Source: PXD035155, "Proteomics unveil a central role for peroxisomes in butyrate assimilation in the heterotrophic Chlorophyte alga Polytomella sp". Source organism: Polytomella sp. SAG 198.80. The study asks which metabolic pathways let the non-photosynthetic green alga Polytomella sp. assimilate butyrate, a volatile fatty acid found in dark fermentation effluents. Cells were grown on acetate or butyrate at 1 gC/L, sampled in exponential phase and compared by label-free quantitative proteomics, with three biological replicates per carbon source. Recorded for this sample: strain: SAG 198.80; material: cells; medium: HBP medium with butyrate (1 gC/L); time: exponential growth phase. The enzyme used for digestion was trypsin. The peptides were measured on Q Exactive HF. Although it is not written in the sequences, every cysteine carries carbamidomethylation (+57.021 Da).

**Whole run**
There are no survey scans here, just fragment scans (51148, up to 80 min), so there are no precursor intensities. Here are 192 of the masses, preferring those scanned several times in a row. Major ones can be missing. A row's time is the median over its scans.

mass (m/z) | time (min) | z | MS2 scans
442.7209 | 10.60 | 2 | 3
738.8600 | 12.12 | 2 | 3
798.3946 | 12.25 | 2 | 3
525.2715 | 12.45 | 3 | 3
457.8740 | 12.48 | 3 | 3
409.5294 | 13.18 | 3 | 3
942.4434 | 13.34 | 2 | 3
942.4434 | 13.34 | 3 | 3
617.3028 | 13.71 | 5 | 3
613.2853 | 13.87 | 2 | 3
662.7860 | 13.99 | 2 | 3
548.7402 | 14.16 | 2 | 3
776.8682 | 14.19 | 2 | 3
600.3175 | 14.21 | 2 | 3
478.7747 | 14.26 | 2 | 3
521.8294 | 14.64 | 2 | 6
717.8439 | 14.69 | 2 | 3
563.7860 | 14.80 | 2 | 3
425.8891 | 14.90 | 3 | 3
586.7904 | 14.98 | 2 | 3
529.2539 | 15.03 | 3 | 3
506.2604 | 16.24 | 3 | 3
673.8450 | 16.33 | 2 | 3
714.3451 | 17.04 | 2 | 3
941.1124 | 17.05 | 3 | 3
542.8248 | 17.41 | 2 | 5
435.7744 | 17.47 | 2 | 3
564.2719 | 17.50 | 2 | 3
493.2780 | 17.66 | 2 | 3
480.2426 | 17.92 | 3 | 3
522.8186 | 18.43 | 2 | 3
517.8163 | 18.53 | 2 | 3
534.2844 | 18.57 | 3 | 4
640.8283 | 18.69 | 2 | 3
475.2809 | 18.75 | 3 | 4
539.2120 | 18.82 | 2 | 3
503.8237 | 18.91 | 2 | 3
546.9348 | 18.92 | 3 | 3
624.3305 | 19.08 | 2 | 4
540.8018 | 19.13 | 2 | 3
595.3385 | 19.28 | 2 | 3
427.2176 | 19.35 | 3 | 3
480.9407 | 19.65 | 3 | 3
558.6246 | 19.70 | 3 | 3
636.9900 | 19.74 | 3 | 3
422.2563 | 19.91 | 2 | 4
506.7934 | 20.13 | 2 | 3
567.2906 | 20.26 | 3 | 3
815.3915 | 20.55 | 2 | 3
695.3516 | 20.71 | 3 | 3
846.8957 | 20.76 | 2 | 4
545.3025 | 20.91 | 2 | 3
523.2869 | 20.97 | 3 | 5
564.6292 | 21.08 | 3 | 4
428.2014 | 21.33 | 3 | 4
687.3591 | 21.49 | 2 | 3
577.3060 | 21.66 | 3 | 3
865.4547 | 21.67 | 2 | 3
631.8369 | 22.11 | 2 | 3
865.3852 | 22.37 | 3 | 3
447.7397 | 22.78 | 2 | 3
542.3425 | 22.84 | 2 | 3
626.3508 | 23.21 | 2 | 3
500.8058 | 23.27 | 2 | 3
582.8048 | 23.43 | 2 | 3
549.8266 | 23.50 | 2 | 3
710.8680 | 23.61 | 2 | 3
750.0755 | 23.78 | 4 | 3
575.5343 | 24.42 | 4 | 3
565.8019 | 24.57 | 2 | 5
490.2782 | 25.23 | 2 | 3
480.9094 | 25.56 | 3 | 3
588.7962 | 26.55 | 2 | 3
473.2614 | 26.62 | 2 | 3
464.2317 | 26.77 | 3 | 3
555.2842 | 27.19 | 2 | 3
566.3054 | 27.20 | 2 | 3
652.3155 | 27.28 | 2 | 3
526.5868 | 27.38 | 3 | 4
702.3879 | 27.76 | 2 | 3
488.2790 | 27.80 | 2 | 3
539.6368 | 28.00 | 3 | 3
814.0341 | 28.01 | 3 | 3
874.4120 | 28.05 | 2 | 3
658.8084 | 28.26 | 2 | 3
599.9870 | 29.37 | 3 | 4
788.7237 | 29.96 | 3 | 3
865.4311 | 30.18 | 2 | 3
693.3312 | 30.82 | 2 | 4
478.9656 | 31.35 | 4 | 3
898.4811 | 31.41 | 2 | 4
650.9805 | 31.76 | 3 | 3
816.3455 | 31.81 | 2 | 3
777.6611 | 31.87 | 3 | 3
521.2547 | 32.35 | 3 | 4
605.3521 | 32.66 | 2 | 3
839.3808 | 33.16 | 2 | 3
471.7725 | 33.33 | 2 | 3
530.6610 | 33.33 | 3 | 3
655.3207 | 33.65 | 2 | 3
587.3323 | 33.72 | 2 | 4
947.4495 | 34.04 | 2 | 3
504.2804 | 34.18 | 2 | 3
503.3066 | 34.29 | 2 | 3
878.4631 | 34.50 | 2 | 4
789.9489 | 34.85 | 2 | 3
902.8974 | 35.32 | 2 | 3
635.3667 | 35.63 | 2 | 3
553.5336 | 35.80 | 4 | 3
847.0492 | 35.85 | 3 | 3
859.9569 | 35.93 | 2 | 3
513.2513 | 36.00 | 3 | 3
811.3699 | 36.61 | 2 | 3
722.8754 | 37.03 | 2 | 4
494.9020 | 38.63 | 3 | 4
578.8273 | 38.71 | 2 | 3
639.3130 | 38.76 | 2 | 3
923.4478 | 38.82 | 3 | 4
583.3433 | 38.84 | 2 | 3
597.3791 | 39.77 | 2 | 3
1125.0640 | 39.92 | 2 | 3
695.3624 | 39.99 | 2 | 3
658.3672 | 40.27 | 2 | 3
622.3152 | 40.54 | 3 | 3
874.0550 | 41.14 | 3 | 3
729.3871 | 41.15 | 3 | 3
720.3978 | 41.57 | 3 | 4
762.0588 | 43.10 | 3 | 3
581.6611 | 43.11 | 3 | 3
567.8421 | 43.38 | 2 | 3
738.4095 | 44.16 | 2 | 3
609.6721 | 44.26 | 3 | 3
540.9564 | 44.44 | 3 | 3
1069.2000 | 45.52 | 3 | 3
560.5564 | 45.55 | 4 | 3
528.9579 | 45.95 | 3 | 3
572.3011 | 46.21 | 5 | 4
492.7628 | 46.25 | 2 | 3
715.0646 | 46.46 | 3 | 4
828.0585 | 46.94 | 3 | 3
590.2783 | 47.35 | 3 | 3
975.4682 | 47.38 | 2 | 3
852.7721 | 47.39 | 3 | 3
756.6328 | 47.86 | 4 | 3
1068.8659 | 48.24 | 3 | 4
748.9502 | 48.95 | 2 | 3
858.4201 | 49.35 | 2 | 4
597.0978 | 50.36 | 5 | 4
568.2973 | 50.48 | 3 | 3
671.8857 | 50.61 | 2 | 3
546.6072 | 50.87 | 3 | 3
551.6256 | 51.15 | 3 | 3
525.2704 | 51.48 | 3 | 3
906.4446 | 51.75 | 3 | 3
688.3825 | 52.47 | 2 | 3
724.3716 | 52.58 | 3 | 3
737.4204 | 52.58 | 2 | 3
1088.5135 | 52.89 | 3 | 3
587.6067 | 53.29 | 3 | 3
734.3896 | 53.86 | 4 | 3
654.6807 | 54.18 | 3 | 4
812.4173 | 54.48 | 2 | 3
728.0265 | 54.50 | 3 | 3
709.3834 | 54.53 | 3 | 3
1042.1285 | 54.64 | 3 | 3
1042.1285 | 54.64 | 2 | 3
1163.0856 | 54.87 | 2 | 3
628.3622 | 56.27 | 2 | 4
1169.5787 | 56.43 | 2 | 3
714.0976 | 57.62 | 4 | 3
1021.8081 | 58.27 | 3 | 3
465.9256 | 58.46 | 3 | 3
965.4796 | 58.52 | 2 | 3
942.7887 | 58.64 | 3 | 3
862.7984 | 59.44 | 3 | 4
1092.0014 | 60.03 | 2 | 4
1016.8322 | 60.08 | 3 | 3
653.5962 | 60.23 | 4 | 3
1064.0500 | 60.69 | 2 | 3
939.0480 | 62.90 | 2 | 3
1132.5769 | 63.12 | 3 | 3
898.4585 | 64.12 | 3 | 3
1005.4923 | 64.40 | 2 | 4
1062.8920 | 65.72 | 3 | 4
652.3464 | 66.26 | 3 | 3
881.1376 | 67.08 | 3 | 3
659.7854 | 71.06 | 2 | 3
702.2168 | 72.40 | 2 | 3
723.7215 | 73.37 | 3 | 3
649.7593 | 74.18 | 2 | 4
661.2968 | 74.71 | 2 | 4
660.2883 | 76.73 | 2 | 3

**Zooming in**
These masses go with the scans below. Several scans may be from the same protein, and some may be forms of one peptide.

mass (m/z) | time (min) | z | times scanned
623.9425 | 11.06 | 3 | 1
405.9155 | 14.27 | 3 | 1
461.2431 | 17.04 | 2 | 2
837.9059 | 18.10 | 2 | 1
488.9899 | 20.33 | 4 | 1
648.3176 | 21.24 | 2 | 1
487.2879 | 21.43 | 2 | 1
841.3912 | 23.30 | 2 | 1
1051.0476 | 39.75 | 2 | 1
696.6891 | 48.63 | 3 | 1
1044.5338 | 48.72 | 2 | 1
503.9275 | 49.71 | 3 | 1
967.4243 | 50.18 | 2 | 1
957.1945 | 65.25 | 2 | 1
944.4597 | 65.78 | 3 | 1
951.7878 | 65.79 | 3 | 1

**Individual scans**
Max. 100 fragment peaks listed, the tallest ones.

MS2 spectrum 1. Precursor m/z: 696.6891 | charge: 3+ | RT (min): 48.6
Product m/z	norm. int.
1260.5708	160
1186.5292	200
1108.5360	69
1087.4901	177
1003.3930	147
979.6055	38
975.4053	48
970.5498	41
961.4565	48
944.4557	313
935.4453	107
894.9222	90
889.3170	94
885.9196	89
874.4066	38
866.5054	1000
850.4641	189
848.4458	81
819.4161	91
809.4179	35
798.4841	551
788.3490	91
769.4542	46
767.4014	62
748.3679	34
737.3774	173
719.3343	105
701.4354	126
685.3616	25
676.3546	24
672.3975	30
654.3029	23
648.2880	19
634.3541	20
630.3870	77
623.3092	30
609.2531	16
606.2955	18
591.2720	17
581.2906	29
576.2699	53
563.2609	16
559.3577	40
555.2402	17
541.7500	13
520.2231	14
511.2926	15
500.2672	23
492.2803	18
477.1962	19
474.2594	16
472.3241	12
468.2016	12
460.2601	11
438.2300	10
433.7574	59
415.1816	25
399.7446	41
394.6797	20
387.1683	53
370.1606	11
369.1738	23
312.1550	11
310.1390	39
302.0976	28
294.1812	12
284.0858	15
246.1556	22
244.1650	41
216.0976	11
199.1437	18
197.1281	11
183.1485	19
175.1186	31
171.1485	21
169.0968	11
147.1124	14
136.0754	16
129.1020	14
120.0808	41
Best hit: FSGVEQAPPDPILGVSEAFK
Est. probability: 90%
Peak labels:
120.0808 immonium F
129.1020 y1-H2O
147.1124 y1
294.1812 y2
581.2906 y5
648.2880 b6
676.3546 y13-H2O 2+
685.3616 y13 2+
719.3343 b7
737.3774 y7
850.4641 y8

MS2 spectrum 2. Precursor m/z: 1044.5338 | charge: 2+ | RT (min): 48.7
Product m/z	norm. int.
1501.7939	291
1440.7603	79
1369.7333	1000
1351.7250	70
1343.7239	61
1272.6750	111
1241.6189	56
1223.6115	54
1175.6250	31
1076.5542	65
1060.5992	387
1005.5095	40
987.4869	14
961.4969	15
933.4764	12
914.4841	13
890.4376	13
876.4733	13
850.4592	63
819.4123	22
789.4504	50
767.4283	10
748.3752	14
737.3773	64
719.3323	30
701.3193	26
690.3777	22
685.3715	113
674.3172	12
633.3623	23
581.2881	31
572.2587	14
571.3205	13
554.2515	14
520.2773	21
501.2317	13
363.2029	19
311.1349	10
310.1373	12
Same neutral mass as scan 1, at another charge and at about the same time. The peaks in common include scan 1's b7, y5, y7, y8 and y13 2+.
Best hit: FSGVEQAPPDPILGVSEAFK
Est. probability: 90%
Peak labels:
310.1373 PPD internal
520.2773 PPDPI internal
581.2881 y5
685.3715 y13 2+
701.3193 b7-H2O
719.3323 b7
737.3773 y7
850.4592 y8
1060.5992 y10
1175.6250 y11
1272.6750 y12
1351.7250 y13-H2O
1369.7333 y13
1440.7603 y14

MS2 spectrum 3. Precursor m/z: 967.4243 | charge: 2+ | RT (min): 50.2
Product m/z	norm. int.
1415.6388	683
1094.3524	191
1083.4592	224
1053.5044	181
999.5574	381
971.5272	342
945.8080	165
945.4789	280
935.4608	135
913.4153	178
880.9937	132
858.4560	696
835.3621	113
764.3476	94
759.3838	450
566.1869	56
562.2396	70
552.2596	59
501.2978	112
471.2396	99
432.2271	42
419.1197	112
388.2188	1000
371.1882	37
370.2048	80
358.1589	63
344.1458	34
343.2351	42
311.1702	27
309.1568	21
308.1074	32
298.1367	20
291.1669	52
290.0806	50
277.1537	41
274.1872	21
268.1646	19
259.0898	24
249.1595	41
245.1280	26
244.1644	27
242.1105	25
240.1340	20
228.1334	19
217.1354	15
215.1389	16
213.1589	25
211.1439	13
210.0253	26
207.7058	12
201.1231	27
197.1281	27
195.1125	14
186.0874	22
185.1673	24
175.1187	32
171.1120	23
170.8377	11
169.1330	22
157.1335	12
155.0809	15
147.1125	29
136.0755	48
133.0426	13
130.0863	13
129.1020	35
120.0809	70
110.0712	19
Best hit: no confident match

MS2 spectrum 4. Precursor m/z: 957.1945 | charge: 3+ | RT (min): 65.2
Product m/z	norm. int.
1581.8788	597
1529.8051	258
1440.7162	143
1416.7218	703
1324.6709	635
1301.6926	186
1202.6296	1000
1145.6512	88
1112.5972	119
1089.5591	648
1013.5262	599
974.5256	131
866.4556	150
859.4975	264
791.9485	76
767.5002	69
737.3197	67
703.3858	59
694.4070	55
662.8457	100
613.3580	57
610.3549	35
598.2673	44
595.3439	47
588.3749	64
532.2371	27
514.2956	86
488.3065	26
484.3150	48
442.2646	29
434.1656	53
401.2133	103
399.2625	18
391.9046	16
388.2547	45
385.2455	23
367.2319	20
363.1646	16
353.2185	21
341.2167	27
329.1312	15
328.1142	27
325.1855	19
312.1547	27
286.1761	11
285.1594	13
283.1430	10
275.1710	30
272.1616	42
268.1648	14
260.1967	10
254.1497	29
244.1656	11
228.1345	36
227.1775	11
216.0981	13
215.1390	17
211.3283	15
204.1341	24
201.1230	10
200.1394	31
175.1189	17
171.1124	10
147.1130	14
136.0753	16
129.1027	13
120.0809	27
Best hit: NLLTNSAVNTFLPEYEHVLLLDLIK
Est. probability: 90%
Peak labels:
120.0809 immonium F
129.1027 y1-H2O
136.0753 immonium Y
147.1130 y1
200.1394 a2
228.1345 b2
260.1967 y2
341.2167 b3
442.2646 b4
488.3065 y4
1581.8788 y13
Likely co-fragmented peptide: IVITGLGLCSVFGNDPDVFYDSLLAGK [z=3] - y2 204.1341, y3 275.1710, y4 388.2547, b5 484.3150, b8 767.5002, y8 866.4556, y9 1013.5262, y10 1112.5972, y12 1324.6709

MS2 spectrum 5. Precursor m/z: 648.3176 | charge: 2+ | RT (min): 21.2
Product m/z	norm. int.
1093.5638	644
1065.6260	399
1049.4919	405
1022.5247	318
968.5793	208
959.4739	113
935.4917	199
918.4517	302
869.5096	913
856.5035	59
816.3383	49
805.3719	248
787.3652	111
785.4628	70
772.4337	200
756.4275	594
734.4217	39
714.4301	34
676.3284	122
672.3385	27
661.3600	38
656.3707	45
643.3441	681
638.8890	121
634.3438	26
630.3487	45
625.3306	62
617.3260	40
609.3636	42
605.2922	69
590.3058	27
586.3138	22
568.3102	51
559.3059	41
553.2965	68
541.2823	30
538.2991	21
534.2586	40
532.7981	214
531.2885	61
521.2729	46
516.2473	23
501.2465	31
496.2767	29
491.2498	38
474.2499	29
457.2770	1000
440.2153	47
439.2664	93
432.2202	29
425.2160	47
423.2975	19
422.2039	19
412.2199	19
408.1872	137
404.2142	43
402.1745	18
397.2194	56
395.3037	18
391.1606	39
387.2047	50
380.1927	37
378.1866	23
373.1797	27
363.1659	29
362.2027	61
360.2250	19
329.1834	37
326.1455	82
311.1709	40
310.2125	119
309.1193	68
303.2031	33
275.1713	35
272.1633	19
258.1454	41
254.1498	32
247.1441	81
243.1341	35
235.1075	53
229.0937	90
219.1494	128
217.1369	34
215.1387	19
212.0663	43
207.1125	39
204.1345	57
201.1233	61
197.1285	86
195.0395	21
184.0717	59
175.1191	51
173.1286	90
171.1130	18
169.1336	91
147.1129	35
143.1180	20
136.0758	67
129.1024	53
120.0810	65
Best hit: FVMLEANESQK
Est. probability: 99%
Peak labels:
120.0810 immonium F
129.1024 y1-H2O
147.1129 y1
219.1494 a2
247.1441 b2
258.1454 y2-NH3
275.1713 y2
362.2027 y3
378.1866 b3
491.2498 y4
516.2473 y9-H2O 2+
605.2922 y5
676.3284 y6
805.3719 y7
918.4517 y8
1049.4919 y9
Likely co-fragmented peptide: NNPVLIGEPGVGK [z=2] - y2 204.1345, b2 229.0937, y3 303.2031, b3 326.1455, y4 360.2250, b4 425.2160, y5 457.2770, b5 538.2991, y7 643.3441, y8 756.4275, y9 869.5096, y10 968.5793, y11 1065.6260

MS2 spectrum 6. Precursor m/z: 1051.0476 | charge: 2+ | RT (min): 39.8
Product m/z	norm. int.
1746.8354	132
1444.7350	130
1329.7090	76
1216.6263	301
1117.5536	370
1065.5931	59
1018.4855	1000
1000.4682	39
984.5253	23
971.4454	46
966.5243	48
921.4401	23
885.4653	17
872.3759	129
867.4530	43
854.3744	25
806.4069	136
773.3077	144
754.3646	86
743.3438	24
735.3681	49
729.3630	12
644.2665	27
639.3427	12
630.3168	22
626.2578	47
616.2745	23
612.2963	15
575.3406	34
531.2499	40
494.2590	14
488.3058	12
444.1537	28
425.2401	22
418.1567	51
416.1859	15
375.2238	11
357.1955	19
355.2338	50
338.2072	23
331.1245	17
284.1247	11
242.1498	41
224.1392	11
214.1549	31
Best hit: QLISSQDIVVPDACSIEVK
Est. probability: 75%
Peak labels:
214.1549 a2
224.1392 b2-H2O
242.1498 b2
284.1247 PDA internal
331.1245 SQD internal
338.2072 b3-NH3
355.2338 b3
375.2238 y3
418.1567 SSQD internal
425.2401 b4-NH3
444.1537 PDAC internal
488.3058 y4
575.3406 y5
639.3427 b6-H2O
644.2665 PDACSI internal
735.3681 y6
754.3646 b7-H2O
806.4069 y7
867.4530 b8-H2O
885.4653 b8
921.4401 y8
966.5243 b9-H2O
984.5253 b9
1000.4682 y9-H2O
1018.4855 y9
1065.5931 b10-H2O
1117.5536 y10
1216.6263 y11
1329.7090 y12
1444.7350 y13

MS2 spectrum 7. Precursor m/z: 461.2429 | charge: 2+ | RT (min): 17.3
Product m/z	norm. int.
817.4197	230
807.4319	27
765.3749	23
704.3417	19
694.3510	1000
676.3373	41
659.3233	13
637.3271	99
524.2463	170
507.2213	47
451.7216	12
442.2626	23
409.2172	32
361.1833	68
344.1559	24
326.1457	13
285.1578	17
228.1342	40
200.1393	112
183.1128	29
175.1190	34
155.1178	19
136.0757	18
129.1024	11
Best hit: NLGLYGER
Est. probability: 99%
Peak labels:
136.0757 immonium Y
175.1190 y1
200.1393 a2
228.1342 b2
285.1578 b3
344.1559 y3-NH3
361.1833 y3
507.2213 y4-NH3
524.2463 y4
637.3271 y5
676.3373 y6-H2O
694.3510 y6
807.4319 y7

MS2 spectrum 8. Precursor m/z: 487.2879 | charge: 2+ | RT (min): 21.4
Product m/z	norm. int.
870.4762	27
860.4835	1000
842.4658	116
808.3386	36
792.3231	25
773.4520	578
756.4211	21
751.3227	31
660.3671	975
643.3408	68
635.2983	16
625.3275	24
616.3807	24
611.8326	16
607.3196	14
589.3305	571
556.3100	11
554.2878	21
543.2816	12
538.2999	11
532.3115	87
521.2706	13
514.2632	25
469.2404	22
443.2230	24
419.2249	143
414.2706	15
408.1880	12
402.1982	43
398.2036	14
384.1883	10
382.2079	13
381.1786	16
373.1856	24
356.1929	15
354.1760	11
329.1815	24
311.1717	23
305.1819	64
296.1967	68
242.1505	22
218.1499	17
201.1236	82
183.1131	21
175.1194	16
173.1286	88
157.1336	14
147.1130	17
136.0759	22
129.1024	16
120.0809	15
Best hit: ISLAGLNSAK
Est. probability: 99%
Peak labels:
129.1024 y1-H2O
147.1130 y1
173.1286 a2
183.1131 b2-H2O
201.1236 b2
218.1499 y2
242.1505 LAG internal
296.1967 b3-H2O
305.1819 y3
329.1815 SLAG internal
356.1929 AGLN internal
402.1982 y4-NH3
419.2249 y4
532.3115 y5
589.3305 y6
643.3408 y7-NH3
660.3671 y7
756.4211 b8
773.4520 y8
842.4658 y9-H2O
860.4835 y9

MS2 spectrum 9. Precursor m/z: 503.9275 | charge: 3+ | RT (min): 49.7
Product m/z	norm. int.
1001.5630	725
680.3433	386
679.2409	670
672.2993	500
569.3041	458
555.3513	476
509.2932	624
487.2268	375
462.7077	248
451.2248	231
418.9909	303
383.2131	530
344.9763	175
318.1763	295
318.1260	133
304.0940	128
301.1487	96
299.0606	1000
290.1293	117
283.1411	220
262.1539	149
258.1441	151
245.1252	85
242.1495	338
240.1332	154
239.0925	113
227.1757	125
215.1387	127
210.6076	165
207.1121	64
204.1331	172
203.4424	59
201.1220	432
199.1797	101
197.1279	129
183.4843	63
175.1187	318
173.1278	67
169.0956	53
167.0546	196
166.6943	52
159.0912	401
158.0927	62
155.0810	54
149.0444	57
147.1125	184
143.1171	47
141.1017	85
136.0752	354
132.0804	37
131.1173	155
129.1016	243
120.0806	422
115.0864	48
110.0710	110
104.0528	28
Best hit: not identified

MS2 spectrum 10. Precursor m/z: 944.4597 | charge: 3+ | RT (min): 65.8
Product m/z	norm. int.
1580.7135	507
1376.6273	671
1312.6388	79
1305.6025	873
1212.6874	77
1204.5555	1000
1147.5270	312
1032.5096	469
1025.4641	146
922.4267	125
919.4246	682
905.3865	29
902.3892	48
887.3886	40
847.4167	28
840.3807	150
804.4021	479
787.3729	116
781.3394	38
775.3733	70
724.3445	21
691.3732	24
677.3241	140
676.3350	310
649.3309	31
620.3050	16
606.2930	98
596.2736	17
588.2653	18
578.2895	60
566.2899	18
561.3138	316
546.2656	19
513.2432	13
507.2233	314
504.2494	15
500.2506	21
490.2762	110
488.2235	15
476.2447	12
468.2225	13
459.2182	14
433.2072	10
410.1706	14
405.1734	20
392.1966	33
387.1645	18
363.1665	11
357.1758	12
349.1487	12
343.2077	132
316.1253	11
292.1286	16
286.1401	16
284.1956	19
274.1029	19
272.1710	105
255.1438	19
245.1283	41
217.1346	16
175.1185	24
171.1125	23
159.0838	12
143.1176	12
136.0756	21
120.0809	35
Best hit: GLLPFFDVAYQGFATGDLDQDAFAPR
Est. probability: 99%
Peak labels:
120.0809 immonium F
136.0756 immonium Y
143.1176 a2
171.1125 b2
175.1185 y1
217.1346 PF-CO internal
245.1283 PF internal
255.1438 y2-NH3
272.1710 y2
274.1029 TGD internal
284.1956 b3
286.1401 DVA internal
292.1286 YQ internal
343.2077 y3
349.1487 YQG internal
357.1758 LDQ internal
363.1665 AYQ internal
392.1966 PFF internal
405.1734 DAFA internal
410.1706 FFD internal
433.2072 FDVA internal
490.2762 y4
507.2233 PFFD internal
561.3138 y5
606.2930 PFFDV internal
676.3350 y6
677.3241 PFFDVA internal
787.3729 y7-NH3
804.4021 y7
902.3892 y8-NH3
919.4246 y8
1032.5096 y9
1147.5270 y10
1204.5555 y11
1305.6025 y12
1376.6273 y13

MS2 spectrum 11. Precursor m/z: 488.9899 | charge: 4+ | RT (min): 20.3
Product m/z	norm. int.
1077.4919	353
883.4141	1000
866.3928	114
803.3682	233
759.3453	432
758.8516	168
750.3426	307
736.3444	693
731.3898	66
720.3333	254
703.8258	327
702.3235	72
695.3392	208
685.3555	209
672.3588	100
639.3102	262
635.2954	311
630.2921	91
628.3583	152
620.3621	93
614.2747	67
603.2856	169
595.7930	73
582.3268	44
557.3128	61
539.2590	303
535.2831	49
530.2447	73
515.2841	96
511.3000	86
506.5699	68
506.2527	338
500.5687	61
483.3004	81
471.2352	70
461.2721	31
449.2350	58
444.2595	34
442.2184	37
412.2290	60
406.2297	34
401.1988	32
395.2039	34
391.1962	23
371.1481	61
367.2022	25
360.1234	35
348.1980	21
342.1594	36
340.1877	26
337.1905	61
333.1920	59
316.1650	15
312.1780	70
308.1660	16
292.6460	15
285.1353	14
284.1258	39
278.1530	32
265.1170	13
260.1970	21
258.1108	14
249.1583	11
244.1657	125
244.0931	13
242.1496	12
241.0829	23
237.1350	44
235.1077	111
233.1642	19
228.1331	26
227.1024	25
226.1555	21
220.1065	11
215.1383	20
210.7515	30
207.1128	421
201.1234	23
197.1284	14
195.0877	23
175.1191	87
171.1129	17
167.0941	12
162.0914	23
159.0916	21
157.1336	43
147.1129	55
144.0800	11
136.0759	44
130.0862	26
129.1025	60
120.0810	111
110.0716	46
Best hit: not identified

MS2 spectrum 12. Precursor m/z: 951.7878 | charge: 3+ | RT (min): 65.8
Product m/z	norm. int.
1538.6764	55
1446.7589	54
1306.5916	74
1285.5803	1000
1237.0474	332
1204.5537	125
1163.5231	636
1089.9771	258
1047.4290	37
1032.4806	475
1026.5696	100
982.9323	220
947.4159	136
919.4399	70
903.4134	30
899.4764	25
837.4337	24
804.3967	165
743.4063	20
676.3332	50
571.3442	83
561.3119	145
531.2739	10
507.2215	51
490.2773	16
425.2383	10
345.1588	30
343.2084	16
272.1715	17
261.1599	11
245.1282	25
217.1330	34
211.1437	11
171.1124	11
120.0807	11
Compared with scan 10, the neutral mass is about 21.98 Da heavier. Shared peaks include that scan's b2, y2, y3, y4, y5, y6, y7 and y8.
Best hit: GLLPFFDVAYQGFATGDLDQDAFAPR with a sodium ion in place of a proton (+21.982 Da) (unlocalised)
Est. probability: 90%
Peak labels:
120.0807 immonium F
171.1124 b2
211.1437 LP internal
217.1330 PF-CO internal
245.1282 PF internal
272.1715 y2
343.2084 y3
490.2773 y4
507.2215 PFFD internal
561.3119 y5
676.3332 y6
804.3967 y7
919.4399 y8
947.4159 y17 2+
982.9323 y18 2+
1032.4806 y19 2+
1089.9771 y20 2+
1163.5231 y21 2+
1237.0474 y22 2+
1285.5803 y23 2+

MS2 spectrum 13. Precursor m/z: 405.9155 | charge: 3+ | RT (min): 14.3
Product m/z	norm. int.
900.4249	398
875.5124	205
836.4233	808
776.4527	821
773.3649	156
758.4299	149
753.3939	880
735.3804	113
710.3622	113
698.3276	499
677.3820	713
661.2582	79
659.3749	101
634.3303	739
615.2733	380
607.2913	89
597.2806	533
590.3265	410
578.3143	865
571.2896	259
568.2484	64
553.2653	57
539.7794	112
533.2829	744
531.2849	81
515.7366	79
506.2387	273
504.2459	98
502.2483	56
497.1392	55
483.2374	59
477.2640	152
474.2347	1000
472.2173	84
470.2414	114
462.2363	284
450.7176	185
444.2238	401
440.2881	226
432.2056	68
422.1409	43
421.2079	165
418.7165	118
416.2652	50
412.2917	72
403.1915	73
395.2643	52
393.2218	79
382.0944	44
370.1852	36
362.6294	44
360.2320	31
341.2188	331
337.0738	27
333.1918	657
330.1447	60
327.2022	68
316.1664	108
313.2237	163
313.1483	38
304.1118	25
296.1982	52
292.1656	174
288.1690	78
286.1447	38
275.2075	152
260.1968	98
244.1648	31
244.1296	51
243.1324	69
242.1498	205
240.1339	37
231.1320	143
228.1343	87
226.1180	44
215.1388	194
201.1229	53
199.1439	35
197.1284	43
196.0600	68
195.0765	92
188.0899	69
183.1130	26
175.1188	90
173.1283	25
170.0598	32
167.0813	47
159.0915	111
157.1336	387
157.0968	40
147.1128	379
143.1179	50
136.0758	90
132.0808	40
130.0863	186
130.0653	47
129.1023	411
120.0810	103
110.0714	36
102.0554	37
Best hit: VGALVVVTSDKK
Est. probability: 99%
Peak labels:
129.1023 a2
130.0863 y1-NH3
147.1128 y1
157.0968 b2
228.1343 b3
242.1498 GAL internal
275.2075 y2
304.1118 TSD internal
313.2237 a4
341.2188 b4
412.2917 a5
432.2056 TSDK internal
440.2881 b5
477.2640 y4
578.3143 y5
659.3749 y6-H2O
677.3820 y6
776.4527 y7
875.5124 y8

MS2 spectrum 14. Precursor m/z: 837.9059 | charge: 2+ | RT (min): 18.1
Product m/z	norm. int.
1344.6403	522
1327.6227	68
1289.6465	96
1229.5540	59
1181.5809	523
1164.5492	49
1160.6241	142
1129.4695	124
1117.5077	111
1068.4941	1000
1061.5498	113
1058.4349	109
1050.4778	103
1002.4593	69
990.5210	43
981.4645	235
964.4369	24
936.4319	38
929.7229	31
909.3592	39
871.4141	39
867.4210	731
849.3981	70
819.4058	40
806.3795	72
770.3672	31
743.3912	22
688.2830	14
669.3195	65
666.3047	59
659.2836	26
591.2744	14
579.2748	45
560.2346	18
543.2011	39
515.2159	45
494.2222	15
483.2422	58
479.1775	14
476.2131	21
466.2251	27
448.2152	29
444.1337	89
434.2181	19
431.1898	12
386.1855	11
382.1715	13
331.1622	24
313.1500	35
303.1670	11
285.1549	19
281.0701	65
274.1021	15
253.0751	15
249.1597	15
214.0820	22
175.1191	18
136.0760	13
Best hit: GSSVYISNPTWGNHR
Est. probability: 99%
Peak labels:
136.0760 immonium Y
175.1191 y1
214.0820 b3-H2O
303.1670 a4
313.1500 b4-H2O
331.1622 b4
434.2181 y7 2+
476.2131 b5-H2O
483.2422 y4
494.2222 b5
669.3195 y5
770.3672 y6
867.4210 y7
964.4369 y8-NH3
981.4645 y8
1050.4778 y9-H2O
1068.4941 y9
1164.5492 y10-NH3
1181.5809 y10
1327.6227 y11-NH3
1344.6403 y11

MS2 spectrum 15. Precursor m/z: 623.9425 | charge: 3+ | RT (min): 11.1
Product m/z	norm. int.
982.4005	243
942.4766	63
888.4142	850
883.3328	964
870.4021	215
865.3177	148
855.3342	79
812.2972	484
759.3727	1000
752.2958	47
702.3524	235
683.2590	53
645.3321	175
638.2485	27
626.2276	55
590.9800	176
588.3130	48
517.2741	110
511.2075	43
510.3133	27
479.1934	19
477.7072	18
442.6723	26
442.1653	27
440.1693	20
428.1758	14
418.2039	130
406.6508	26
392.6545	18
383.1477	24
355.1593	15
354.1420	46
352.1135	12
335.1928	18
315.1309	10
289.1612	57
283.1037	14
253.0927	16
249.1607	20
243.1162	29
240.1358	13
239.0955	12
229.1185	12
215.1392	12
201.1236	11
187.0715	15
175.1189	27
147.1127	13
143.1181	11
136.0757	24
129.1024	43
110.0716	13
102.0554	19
Best hit: MGGHGADGEAVEGGGAVEGGR
Est. probability: 99%
Peak labels:
102.0554 immonium E
110.0716 immonium H
175.1189 y1
187.0715 AD internal
201.1236 VE-CO internal
229.1185 VE internal
289.1612 y3
383.1477 b4
406.6508 b9 2+
418.2039 y4
440.1693 b5
442.1653 b10 2+
511.2075 b6
517.2741 y5
588.3130 y6
626.2276 b7
645.3321 y7
683.2590 b8
702.3524 y8
759.3727 y9
812.2972 b9
855.3342 a10
865.3177 b10-H2O
870.4021 y10-H2O
883.3328 b10
888.4142 y10
982.4005 b11

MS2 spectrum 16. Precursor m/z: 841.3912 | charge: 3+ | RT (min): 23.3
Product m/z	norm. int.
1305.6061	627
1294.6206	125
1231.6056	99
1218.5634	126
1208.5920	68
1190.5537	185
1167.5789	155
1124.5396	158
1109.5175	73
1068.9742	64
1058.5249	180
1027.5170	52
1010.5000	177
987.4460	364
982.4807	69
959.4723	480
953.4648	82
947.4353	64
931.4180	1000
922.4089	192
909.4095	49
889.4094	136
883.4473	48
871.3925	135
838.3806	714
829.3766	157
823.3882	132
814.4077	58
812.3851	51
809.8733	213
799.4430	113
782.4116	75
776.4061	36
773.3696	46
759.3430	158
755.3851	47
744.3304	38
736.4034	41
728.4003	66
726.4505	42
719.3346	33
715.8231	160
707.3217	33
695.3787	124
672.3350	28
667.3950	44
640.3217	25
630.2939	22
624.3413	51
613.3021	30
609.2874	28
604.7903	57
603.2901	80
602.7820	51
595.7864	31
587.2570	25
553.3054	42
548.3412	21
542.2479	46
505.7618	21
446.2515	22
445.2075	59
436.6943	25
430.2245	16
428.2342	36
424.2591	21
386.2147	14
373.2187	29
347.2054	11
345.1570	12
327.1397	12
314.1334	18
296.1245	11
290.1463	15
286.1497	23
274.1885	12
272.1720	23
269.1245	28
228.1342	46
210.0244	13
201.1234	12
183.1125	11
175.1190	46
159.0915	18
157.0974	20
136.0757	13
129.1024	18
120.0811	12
Best hit: not identified

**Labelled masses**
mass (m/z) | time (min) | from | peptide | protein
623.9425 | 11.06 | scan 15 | MGGHGADGEAVEGGGAVEGGR | S-acyltransferase (A0A7S0YNH6)
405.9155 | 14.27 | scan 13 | VGALVVVTSDKK | Aspartate aminotransferase (A0A7S0YPE3)
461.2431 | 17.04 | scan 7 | NLGLYGER | Aspartate aminotransferase (A0A7S0YPE3)
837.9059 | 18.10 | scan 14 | GSSVYISNPTWGNHR | Aspartate aminotransferase (A0A7S0YPE3)
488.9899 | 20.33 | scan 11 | no label | -
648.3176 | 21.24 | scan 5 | FVMLEANESQK | S-acyltransferase (A0A7S0YNH6)
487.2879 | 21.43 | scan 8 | ISLAGLNSAK | Aspartate aminotransferase (A0A7S0YPE3)
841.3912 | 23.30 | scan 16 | no label | -
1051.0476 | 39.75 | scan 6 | QLISSQDIVVPDACSIEVK (uncertain) | -
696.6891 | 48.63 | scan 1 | FSGVEQAPPDPILGVSEAFK | Aspartate aminotransferase (A0A7S0YPE3)
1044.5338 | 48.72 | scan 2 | FSGVEQAPPDPILGVSEAFK | Aspartate aminotransferase (A0A7S0YPE3)
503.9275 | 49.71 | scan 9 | no label | -
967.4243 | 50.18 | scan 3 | no label | -
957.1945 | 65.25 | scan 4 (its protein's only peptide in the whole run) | NLLTNSAVNTFLPEYEHVLLLDLIK | Uncharacterized protein (A0A7S0VCD2) (rests on one peptide)
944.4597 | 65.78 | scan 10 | GLLPFFDVAYQGFATGDLDQDAFAPR | Aspartate aminotransferase (A0A7S0YPE3)
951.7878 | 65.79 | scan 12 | GLLPFFDVAYQGFATGDLDQDAFAPR and a sodium ion in place of a proton (+21.982 Da), position not fixed by the fragments | Aspartate aminotransferase (A0A7S0YPE3)

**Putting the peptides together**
- Scans 1, 2, 7, 8, 10, 12, 13 and 14: 6 peptides of Aspartate aminotransferase (PPAR00522_LOCUS18601, A0A7S0YPE3, Polytomella parva). These scans cover residues 49-68, 167-181, 252-277, 295-314 and 423-432 of its 450 residues.
- Scans 5 and 15: 2 peptides of S-acyltransferase (PPAR00522_LOCUS14359, A0A7S0YNH6, Polytomella parva). These scans cover residues 129-139 and 366-386 of its 721 residues.